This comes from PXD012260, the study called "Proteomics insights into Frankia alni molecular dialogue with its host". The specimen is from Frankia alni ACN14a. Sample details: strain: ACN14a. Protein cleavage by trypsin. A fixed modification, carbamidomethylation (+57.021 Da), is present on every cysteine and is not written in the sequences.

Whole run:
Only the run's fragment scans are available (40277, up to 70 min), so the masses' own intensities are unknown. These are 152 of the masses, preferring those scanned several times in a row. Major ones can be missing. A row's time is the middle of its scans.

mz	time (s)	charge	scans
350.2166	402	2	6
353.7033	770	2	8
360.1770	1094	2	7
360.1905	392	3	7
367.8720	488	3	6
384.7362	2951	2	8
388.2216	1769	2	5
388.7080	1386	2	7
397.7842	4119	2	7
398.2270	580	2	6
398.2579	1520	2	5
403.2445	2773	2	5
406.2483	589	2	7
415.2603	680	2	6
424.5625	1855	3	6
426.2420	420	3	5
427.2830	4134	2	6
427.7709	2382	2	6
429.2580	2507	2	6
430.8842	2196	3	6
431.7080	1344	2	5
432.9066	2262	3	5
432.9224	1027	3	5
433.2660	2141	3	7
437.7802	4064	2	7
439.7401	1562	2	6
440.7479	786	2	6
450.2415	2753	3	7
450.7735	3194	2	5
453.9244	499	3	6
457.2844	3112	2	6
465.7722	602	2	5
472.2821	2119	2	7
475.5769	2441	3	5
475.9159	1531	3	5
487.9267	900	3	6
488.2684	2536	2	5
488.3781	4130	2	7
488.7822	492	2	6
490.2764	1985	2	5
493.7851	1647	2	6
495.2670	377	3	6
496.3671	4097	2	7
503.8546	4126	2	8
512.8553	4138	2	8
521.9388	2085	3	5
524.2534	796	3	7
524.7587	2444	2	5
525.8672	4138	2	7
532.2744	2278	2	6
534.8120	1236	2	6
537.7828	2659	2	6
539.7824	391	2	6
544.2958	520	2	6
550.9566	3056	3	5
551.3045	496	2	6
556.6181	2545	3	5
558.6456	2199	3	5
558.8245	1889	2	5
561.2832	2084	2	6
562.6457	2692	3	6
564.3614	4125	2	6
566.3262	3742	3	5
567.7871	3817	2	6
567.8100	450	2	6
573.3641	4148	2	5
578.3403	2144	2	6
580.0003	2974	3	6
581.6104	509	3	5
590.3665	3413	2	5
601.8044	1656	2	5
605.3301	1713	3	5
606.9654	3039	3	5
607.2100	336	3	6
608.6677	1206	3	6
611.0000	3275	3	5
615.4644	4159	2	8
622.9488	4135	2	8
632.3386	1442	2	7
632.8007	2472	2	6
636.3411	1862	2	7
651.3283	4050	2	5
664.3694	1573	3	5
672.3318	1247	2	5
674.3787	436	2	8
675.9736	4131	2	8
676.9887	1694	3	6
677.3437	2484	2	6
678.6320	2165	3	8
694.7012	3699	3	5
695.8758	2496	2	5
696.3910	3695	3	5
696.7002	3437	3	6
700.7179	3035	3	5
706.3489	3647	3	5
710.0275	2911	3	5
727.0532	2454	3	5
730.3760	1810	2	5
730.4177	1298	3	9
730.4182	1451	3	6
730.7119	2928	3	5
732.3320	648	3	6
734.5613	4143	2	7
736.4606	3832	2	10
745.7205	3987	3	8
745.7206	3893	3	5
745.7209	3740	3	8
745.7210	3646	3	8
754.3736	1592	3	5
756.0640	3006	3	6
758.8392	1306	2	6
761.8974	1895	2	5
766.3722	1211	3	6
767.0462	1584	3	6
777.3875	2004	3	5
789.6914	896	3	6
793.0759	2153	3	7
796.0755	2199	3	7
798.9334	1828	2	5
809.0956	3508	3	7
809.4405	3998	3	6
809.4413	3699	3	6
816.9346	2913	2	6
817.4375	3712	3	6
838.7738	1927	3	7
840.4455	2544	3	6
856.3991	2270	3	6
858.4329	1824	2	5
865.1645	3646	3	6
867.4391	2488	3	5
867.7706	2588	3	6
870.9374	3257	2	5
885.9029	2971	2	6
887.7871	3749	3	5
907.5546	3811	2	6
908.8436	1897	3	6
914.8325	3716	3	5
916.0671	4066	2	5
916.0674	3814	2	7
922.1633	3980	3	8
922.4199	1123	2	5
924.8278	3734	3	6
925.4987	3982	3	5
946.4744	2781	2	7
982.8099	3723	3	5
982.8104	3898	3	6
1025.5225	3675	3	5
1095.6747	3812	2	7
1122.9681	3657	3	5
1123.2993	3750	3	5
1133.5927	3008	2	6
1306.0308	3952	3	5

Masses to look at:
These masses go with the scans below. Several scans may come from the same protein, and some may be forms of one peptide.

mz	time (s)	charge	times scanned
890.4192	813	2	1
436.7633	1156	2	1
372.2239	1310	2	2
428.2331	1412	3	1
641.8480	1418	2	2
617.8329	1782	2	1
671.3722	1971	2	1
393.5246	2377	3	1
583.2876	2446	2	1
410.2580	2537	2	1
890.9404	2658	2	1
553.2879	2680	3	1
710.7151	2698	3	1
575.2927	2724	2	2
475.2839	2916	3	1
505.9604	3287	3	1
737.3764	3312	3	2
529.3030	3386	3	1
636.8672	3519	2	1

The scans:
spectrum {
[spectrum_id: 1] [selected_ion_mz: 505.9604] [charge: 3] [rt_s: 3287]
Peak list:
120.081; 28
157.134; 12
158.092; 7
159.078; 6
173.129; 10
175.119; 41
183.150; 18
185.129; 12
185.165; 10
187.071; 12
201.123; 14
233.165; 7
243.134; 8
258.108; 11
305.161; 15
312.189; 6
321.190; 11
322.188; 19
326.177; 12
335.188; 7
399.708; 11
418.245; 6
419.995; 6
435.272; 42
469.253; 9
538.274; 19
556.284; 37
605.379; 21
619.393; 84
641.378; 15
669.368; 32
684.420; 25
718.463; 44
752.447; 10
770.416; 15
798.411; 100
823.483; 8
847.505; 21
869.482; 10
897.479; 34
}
Assignment: SRGPASLEVLALFR [99%]
Source protein: tRNA(Ile)-lysidine synthase (hpt, Q0RBH6)
Ion assignments: 120.08 imm F; 157.13 int LA-28; 158.09 y1-17; 159.08 int AS; 173.13 int SL-28; 175.12 y1; 185.13 int LA; 201.12 int SL; 243.13 int LE; 305.16 y2-17; 322.19 y2; 335.19 b7^2; 399.71 b8^2; 418.25 y3-17; 435.27 y3; 469.25 b5; 538.27 b6-18; 556.28 b6; 619.39 y5; 641.38 a7; 669.37 b7; 718.46 y6; 770.42 a8; 798.41 b8; 847.51 y7; 869.48 a9; 897.48 b9

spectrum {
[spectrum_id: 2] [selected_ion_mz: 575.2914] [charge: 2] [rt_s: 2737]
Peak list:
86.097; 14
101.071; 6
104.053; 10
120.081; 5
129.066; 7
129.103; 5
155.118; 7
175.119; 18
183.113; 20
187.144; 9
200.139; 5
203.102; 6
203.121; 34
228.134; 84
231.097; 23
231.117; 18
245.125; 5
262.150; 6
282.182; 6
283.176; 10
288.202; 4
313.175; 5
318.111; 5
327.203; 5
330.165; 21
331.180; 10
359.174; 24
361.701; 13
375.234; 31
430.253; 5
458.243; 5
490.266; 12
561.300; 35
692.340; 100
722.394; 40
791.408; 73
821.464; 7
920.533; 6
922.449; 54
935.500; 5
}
Assignment: GAVMVMADLSR [99%]
Source protein: tRNA(Ile)-lysidine synthase (hpt, Q0RBH6)
Ion assignments: 86.10 imm L/I; 101.07 a2; 104.05 imm M; 129.07 b2; 175.12 y1; 200.14 a3; 203.12 int VM-28; 228.13 b3; 231.12 int VM; 245.13 y2-17; 262.15 y2; 318.11 int MAD; 331.18 a4; 359.17 b4; 375.23 y3; 458.24 b5; 490.27 y4; 561.30 y5; 692.34 y6; 791.41 y7; 922.45 y8

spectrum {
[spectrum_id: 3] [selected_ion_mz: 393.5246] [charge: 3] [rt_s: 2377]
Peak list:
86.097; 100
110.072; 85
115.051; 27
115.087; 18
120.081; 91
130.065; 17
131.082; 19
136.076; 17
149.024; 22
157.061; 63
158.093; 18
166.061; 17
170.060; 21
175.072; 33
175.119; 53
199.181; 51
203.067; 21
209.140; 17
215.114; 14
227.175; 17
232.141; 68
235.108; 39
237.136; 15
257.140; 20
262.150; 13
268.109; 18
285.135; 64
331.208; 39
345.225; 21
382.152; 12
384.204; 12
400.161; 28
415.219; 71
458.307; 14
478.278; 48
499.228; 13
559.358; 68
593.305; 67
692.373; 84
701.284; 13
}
Assignment: SDFHVDFVGR [99%]
Source protein: Protein-export membrane protein SecF (secF, Q0RNU2)
Ion assignments: 110.07 imm H; 120.08 imm F; 158.09 y1-17; 175.07 a2; 175.12 y1; 203.07 b2; 209.14 int HV-28; 215.11 y2-17; 232.14 y2; 237.14 int HV; 257.14 int FH-28; 285.14 int FH; 331.21 y3; 384.20 int FHV; 400.16 int DFH; 415.22 y7^2; 478.28 y4; 499.23 int DFHV; 593.31 y5; 692.37 y6; 701.28 b6

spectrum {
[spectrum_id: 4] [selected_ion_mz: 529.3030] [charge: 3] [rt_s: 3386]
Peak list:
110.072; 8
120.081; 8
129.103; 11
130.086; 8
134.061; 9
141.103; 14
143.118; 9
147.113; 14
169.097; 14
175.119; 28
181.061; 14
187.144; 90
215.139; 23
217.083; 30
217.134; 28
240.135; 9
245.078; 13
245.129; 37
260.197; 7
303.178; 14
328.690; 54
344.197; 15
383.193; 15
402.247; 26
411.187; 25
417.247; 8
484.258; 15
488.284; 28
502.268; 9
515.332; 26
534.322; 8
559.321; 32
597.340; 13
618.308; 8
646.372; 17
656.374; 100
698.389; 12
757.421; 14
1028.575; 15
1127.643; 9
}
Assignment: TLPFVGTLTPAAIER [99%]
Source protein: tRNA(Ile)-lysidine synthase (hpt, Q0RBH6)
Ion assignments: 120.08 imm F; 141.10 int PA-28; 169.10 int PA; 175.12 y1; 187.14 a2; 215.14 b2; 217.13 int PF-28; 240.14 int PAA; 245.13 int PF; 328.69 y6^2; 344.20 int PFV; 417.25 y3; 488.28 y4; 502.27 int PFVGT; 559.32 y5; 597.34 b6-18; 656.37 y6; 698.39 b7-18; 757.42 y7; 1028.58 y10; 1127.64 y11

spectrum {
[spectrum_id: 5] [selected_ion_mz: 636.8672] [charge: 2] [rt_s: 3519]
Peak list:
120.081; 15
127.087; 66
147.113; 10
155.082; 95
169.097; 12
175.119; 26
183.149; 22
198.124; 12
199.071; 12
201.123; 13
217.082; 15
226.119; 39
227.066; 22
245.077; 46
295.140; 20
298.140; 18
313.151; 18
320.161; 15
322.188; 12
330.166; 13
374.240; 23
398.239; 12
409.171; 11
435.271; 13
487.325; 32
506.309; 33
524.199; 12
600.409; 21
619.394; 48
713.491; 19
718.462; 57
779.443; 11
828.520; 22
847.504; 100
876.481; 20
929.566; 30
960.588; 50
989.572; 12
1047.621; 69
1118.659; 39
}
Relative to scan 1, the neutral mass is about 243.14 Da lighter. Shared peaks include scan 1's y1, y2, y3, y5, y6 and y7. Shifted by that mass: scan 1's b5 to 226.12 (b3 here), b6 to 313.15 (b4 here).
Assignment: GPASLEVLALFR [99%]
Source protein: tRNA(Ile)-lysidine synthase (hpt, Q0RBH6)
Ion assignments: 120.08 imm F; 127.09 a2; 155.08 b2; 169.10 int PA; 175.12 y1; 198.12 a3; 201.12 int SL; 226.12 b3; 295.14 b4-18; 313.15 b4; 322.19 y2; 330.17 int SLE; 435.27 y3; 506.31 y4; 619.39 y5; 718.46 y6; 847.50 y7; 960.59 y8; 1047.62 y9; 1118.66 y10

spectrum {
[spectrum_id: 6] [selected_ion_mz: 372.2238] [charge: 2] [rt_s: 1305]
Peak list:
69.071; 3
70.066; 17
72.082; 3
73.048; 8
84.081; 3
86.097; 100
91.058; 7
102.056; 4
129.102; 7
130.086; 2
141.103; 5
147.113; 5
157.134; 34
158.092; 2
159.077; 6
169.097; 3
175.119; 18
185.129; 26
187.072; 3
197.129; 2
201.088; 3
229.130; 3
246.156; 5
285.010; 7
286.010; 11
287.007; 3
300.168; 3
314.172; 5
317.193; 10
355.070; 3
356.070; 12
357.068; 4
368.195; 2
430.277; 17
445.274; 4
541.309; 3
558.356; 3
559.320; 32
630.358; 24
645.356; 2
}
Assignment: IAELAAR [95%]
Source protein: tRNA(Ile)-lysidine synthase (hpt, Q0RBH6)
Ion assignments: 86.10 imm L/I; 102.06 imm E; 157.13 a2; 158.09 y1-17; 175.12 y1; 185.13 b2; 201.09 int AE; 229.13 y2-17; 246.16 y2; 300.17 y3-17; 314.17 b3; 317.19 y3; 430.28 y4; 541.31 y5-18; 559.32 y5; 630.36 y6

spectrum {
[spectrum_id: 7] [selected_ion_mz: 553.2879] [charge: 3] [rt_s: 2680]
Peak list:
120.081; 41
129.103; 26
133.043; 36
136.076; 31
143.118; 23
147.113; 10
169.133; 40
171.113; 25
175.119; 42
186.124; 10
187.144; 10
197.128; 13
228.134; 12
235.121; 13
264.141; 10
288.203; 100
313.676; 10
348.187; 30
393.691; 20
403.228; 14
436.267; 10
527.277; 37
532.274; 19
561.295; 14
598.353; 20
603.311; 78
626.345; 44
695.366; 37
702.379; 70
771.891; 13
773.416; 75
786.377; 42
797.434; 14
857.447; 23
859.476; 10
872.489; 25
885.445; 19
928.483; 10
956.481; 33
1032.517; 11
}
Assignment: RLPCVCVAVAEDLR [99%]
Source protein: Enoyl-CoA hydratase (FRAAL4379, Q0RHK5)
Ion assignments: 133.04 imm C(cam); 143.12 int VA-28; 171.11 int VA; 175.12 y1; 264.14 b4^2; 288.20 y2; 313.68 b5^2; 393.69 b6^2; 403.23 y3; 527.28 b4; 532.27 y4; 598.35 a5; 603.31 y5; 626.35 b5; 702.38 y6; 773.42 y7; 786.38 b6; 857.45 a7; 872.49 y8; 885.45 b7; 928.48 a8; 956.48 b8; 1032.52 y9

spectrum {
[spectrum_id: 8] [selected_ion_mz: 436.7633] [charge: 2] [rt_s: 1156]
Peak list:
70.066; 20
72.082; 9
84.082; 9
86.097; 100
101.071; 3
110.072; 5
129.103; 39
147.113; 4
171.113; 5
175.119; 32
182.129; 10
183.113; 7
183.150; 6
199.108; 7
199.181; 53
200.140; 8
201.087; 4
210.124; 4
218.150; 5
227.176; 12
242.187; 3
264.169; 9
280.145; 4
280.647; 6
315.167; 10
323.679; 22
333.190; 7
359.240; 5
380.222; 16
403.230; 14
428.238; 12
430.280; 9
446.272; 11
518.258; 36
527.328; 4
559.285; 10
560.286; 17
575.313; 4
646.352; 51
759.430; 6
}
Assignment: ILKDLDR [99%]
Source protein: tRNA(Ile)-lysidine synthase (hpt, Q0RBH6)
Ion assignments: 84.08 imm K-17; 86.10 imm L/I; 175.12 y1; 199.18 a2; 227.18 b2; 242.19 int LK; 315.17 y5-17^2; 323.68 y5^2; 380.22 y6^2; 403.23 y3; 518.26 y4; 646.35 y5; 759.43 y6

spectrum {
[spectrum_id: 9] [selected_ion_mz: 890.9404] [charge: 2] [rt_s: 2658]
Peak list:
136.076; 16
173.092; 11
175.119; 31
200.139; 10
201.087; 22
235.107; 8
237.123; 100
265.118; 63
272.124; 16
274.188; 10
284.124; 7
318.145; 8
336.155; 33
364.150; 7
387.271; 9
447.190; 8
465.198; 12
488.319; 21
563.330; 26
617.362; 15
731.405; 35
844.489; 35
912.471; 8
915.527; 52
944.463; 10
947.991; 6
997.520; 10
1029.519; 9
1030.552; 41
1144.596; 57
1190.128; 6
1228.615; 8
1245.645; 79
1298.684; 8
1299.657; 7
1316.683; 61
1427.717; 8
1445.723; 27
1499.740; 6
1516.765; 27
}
Assignment: TYAEATNDALNETLVR [99%]
Source protein: Protein-export membrane protein SecF (secF, Q0RNU2)
Ion assignments: 136.08 imm Y; 173.09 int AT; 175.12 y1; 201.09 int AE; 235.11 int YA; 237.12 a2; 265.12 b2; 272.12 int AEA; 274.19 y2; 318.15 b3-18; 336.16 b3; 364.15 int YAE; 387.27 y3; 447.19 b4-18; 465.20 b4; 488.32 y4; 617.36 y5; 731.41 y6; 844.49 y7; 915.53 y8; 1030.55 y9; 1144.60 y10; 1228.62 y11-17; 1245.65 y11; 1299.66 y12-17; 1316.68 y12; 1427.72 y13-18; 1445.72 y13; 1499.74 y14-17; 1516.77 y14

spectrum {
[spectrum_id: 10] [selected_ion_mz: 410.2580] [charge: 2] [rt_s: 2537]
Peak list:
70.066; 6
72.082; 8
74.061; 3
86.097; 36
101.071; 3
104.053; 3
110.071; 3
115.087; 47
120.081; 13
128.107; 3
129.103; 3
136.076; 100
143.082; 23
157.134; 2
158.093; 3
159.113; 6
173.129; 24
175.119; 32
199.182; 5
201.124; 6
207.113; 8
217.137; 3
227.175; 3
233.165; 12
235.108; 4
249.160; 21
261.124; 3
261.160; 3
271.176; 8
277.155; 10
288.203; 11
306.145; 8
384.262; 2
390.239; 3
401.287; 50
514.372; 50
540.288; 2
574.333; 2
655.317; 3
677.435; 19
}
Assignment: AAYLILR [99%]
Source protein: Enoyl-CoA hydratase (FRAAL4379, Q0RHK5)
Ion assignments: 86.10 imm L/I; 115.09 a2; 136.08 imm Y; 143.08 b2; 158.09 y1-17; 175.12 y1; 199.18 int LI-28; 207.11 int AY-28; 227.18 int LI; 235.11 int AY; 249.16 int YL-28; 271.18 y2-17; 277.16 int YL; 288.20 y2; 306.15 b3; 384.26 y3-17; 390.24 int YLI; 401.29 y3; 514.37 y4; 677.44 y5

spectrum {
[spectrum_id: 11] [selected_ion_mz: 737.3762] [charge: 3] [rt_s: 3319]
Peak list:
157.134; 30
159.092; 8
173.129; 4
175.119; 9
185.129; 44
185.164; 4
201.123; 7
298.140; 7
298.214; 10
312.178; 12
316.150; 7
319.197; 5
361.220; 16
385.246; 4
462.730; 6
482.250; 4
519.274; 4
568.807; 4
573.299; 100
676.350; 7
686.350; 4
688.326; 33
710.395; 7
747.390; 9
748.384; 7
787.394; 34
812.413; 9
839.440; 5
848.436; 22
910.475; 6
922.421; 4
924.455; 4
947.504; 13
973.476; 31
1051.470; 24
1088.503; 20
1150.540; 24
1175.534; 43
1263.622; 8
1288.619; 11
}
Assignment: AATTHPDIDEVLVTADEIATK [90%]
Source protein: tRNA(Ile)-lysidine synthase (hpt, Q0RBH6)
Ion assignments: 319.20 y3; 676.35 y6; 747.39 y7; 848.44 y8; 922.42 b9; 947.50 y9; 1051.47 b10; 1150.54 b11; 1263.62 b12

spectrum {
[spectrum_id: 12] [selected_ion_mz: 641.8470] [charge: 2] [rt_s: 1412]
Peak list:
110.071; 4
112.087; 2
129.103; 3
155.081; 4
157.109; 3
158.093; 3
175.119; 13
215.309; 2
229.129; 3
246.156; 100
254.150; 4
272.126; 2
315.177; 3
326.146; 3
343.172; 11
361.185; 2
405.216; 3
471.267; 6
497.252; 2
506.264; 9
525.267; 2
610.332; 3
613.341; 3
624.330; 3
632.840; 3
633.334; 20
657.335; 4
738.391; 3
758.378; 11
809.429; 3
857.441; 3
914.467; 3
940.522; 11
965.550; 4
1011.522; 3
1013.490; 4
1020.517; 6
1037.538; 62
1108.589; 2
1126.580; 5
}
Assignment: RGEPAVQALDAR [99%]
Source protein: Protein-export membrane protein SecF (secF, Q0RNU2)
Ion assignments: 112.09 imm R-17; 157.11 y1-18; 158.09 y1-17; 175.12 y1; 229.13 y2-17; 246.16 y2; 315.18 a3; 326.15 b3-17; 343.17 b3; 361.19 y3; 405.22 b8^2; 610.33 b6; 632.84 precursor-18^2; 633.33 precursor-17^2; 738.39 b7; 809.43 b8; 940.52 y9; 1020.52 b10-17; 1037.54 b10; 1126.58 y11

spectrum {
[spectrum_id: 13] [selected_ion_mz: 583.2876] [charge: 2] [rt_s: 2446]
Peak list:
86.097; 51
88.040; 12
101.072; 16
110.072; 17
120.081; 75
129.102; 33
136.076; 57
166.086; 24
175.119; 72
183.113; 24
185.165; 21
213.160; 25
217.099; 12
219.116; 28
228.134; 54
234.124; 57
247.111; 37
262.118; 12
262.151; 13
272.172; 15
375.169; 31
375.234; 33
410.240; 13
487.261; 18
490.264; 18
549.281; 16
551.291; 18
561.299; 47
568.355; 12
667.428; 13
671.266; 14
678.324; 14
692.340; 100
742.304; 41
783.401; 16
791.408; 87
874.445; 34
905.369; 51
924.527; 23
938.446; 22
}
Compared with scan 2, this peptide measures about 15.99 Da heavier. Shared peaks include scan 2's b3, y1, y2, y3, y4, y5, y6 and y7. Moved by the same mass: that scan's b4 to 375.17, y8 to 938.45.
Assignment: GAVM(+15.99)VMADLSR [99%]
Source protein: tRNA(Ile)-lysidine synthase (hpt, Q0RBH6)
Ion assignments: 86.10 imm L/I; 88.04 imm D; 101.07 a2; 175.12 y1; 219.12 int VM(+15.99)-28; 228.13 b3; 247.11 int VM(+15.99); 262.15 y2; 375.17 b4; 375.23 y3; 410.24 b5-64; 490.26 y4; 551.29 precursor-64^2; 561.30 y5; 692.34 y6; 791.41 y7; 874.45 y8-64; 938.45 y8

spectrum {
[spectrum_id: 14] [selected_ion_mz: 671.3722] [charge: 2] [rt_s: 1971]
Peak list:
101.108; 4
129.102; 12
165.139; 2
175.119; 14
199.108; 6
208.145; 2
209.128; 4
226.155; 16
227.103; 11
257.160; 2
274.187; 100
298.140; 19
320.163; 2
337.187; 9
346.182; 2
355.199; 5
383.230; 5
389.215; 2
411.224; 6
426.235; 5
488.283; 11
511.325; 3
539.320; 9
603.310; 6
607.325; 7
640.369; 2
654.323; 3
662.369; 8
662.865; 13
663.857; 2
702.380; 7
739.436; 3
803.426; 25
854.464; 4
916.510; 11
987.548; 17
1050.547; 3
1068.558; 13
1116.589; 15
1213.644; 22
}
Assignment: KPEAITVDVDVR [99%]
Source protein: tRNA(Ile)-lysidine synthase (hpt, Q0RBH6)
Ion assignments: 101.11 a1; 175.12 y1; 199.11 int PE-28; 208.15 b2-18; 209.13 b2-17; 226.16 b2; 227.10 int PE; 257.16 y2-17; 274.19 y2; 298.14 int PEA; 337.19 b3-18; 355.20 b3; 389.22 y3; 411.22 int PEAI; 426.24 b4; 488.28 y4; 511.33 a5; 539.32 b5; 603.31 y5; 607.33 y11^2; 640.37 b6; 662.37 precursor-18^2; 662.87 precursor-17^2; 702.38 y6; 739.44 b7; 803.43 y7; 854.46 b8; 916.51 y8; 987.55 y9; 1050.55 b10-18; 1068.56 b10; 1116.59 y10; 1213.64 y11

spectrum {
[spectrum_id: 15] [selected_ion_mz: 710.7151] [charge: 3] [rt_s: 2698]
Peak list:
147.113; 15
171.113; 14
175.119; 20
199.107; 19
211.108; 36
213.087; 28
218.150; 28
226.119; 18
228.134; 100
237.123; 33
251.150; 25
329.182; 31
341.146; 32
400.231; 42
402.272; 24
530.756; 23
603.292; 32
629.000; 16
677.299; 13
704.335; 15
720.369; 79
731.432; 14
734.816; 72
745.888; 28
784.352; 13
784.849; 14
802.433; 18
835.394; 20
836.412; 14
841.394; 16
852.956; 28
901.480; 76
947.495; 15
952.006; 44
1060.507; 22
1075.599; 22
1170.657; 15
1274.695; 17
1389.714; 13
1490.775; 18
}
Assignment: VQTPTLTDAQTDKLTDALAK [99%]
Source protein: Protein-export membrane protein SecF (secF, Q0RNU2)
Ion assignments: 147.11 y1; 171.11 int TP-28; 199.11 int TP; 211.11 b2-17; 218.15 y2; 228.13 b2; 329.18 b3; 402.27 y4; 731.43 y7; 745.89 y14^2; 802.43 y15^2; 852.96 y16^2; 901.48 y17^2; 952.01 y18^2; 1075.60 y10; 1274.70 y12; 1389.71 y13; 1490.78 y14

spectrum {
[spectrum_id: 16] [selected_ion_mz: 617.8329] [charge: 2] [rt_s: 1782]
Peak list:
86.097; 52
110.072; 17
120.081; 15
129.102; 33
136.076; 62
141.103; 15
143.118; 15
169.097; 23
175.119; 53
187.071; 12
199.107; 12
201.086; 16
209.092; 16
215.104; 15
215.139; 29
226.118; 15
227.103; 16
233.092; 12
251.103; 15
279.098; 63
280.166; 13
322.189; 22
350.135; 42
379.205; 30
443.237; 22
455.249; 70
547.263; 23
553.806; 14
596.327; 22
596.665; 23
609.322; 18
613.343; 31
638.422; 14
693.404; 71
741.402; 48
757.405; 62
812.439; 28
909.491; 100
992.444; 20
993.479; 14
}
Assignment: EPVPAGAGLGGPGR [99%]
Source protein: Protein-export membrane protein SecF (secF, Q0RNU2)
Ion assignments: 86.10 imm L/I; 141.10 int PA-28; 169.10 int PA; 175.12 y1; 199.11 a2; 209.09 b2-18; 226.12 int PAG; 227.10 b2; 443.24 y5; 455.25 y11^2; 609.32 precursor-17^2; 613.34 y7; 741.40 y9; 812.44 y10; 909.49 y11

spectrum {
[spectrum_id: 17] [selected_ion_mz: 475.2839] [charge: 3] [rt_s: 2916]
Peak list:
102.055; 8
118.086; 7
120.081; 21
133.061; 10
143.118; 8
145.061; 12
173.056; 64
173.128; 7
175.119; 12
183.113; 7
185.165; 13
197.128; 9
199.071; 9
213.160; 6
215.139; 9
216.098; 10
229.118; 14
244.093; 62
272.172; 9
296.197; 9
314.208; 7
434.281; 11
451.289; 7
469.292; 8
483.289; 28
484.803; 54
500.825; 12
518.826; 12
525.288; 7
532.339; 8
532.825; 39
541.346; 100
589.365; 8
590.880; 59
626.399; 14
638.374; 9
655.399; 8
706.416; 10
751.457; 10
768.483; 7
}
Assignment: DGAVLTVILNRPR [99%]
Source protein: Enoyl-CoA hydratase (FRAAL4379, Q0RHK5)
Ion assignments: 145.06 a2; 173.06 b2; 175.12 y1; 185.17 int VL-28; 197.13 int LT-18; 213.16 int VL; 215.14 int LT; 216.10 a3; 244.09 b3; 272.17 y2; 296.20 int VLT-18; 314.21 int VLT; 434.28 y7^2; 484.80 y8^2; 525.29 y4-17; 532.34 y9-18^2; 541.35 y9^2; 590.88 y10^2; 626.40 y11^2; 638.37 y5-17; 655.40 y5; 751.46 y6-17; 768.48 y6

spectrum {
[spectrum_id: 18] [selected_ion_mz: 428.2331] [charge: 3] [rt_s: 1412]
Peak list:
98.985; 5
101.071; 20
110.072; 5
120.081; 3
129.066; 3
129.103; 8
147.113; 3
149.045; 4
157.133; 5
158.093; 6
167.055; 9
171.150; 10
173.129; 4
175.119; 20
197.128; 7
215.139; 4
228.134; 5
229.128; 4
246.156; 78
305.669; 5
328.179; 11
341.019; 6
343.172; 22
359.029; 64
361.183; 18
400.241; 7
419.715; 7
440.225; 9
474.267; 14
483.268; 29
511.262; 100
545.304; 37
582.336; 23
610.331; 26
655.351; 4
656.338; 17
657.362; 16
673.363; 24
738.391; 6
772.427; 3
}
Same neutral mass as scan 12, in a different charge state and at about the same time. The peaks in common include scan 12's b3, b6, b7, y1, y2 and y3.
Assignment: RGEPAVQALDAR [99%]
Source protein: Protein-export membrane protein SecF (secF, Q0RNU2)
Ion assignments: 101.07 imm Q; 158.09 y1-17; 175.12 y1; 228.13 int VQ; 229.13 y2-17; 246.16 y2; 305.67 b6^2; 328.18 y6-18^2; 343.17 b3; 361.18 y3; 440.23 b4; 474.27 y4; 483.27 a5; 511.26 b5; 545.30 y5; 582.34 a6; 610.33 b6; 655.35 y6-18; 656.34 y6-17; 673.36 y6; 738.39 b7; 772.43 y7

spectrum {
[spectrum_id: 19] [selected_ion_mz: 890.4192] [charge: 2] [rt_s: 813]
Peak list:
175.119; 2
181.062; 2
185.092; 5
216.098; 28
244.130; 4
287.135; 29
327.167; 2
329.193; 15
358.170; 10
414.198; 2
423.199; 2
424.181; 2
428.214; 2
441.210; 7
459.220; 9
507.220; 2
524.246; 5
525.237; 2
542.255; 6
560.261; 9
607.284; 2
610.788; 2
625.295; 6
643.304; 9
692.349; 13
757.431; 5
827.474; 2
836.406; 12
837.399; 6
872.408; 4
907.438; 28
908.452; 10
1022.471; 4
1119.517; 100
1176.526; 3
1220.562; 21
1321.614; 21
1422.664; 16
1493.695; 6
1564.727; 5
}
Assignment: SQAATTTPDAGSPHEGPR [99%]
Source protein: tRNA(Ile)-lysidine synthase (hpt, Q0RBH6)
Ion assignments: 175.12 y1; 185.09 int SP; 216.10 b2; 244.13 int AAT; 287.14 b3; 329.19 y3; 358.17 b4; 441.21 b5-18; 459.22 b5; 542.26 b6-18; 560.26 b6; 610.79 y12^2; 643.30 b7-18; 692.35 y6; 836.41 y8; 907.44 y9; 1022.47 y10; 1119.52 y11; 1220.56 y12; 1321.61 y13; 1422.66 y14; 1493.70 y15; 1564.73 y16

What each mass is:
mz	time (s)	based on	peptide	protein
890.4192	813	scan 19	SQAATTTPDAGSPHEGPR	hpt
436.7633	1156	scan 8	ILKDLDR	hpt
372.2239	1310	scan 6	IAELAAR	hpt
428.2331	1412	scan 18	RGEPAVQALDAR	secF
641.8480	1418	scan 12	RGEPAVQALDAR	secF
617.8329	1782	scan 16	EPVPAGAGLGGPGR	secF
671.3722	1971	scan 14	KPEAITVDVDVR	hpt
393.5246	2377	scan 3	SDFHVDFVGR	secF
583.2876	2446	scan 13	GAVM(+15.99)VMADLSR	hpt
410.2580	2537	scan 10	AAYLILR	Enoyl-CoA hydratase (Q0RHK5)
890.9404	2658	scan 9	TYAEATNDALNETLVR	secF
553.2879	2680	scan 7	RLPCVCVAVAEDLR	Enoyl-CoA hydratase (Q0RHK5)
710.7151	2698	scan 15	VQTPTLTDAQTDKLTDALAK	secF
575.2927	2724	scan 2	GAVMVMADLSR	hpt
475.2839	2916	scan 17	DGAVLTVILNRPR	Enoyl-CoA hydratase (Q0RHK5)
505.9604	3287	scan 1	SRGPASLEVLALFR	hpt
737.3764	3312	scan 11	AATTHPDIDEVLVTADEIATK	hpt
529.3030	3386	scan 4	TLPFVGTLTPAAIER	hpt
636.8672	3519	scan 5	GPASLEVLALFR	hpt

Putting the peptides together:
- Scans 1, 2, 4, 5, 6, 8, 11, 13, 14 and 19: 9 peptides of tRNA(Ile)-lysidine synthase (hpt, Q0RBH6). These scans cover residues 427-472, 490-500, 528-534, 563-588 and 612-626 of its 630 residues.
- Scans 3, 9, 12, 15, 16 and 18: 5 peptides of Protein-export membrane protein SecF (secF, Q0RNU2). These scans cover residues 10-19, 94-113, 230-245, 304-315 and 376-389 of its 417 residues.
- Scans 7, 10 and 17: 3 peptides of Enoyl-CoA hydratase (FRAAL4379, Q0RHK5). These scans cover residues 85-98, 284-296 and 430-436 of its 465 residues.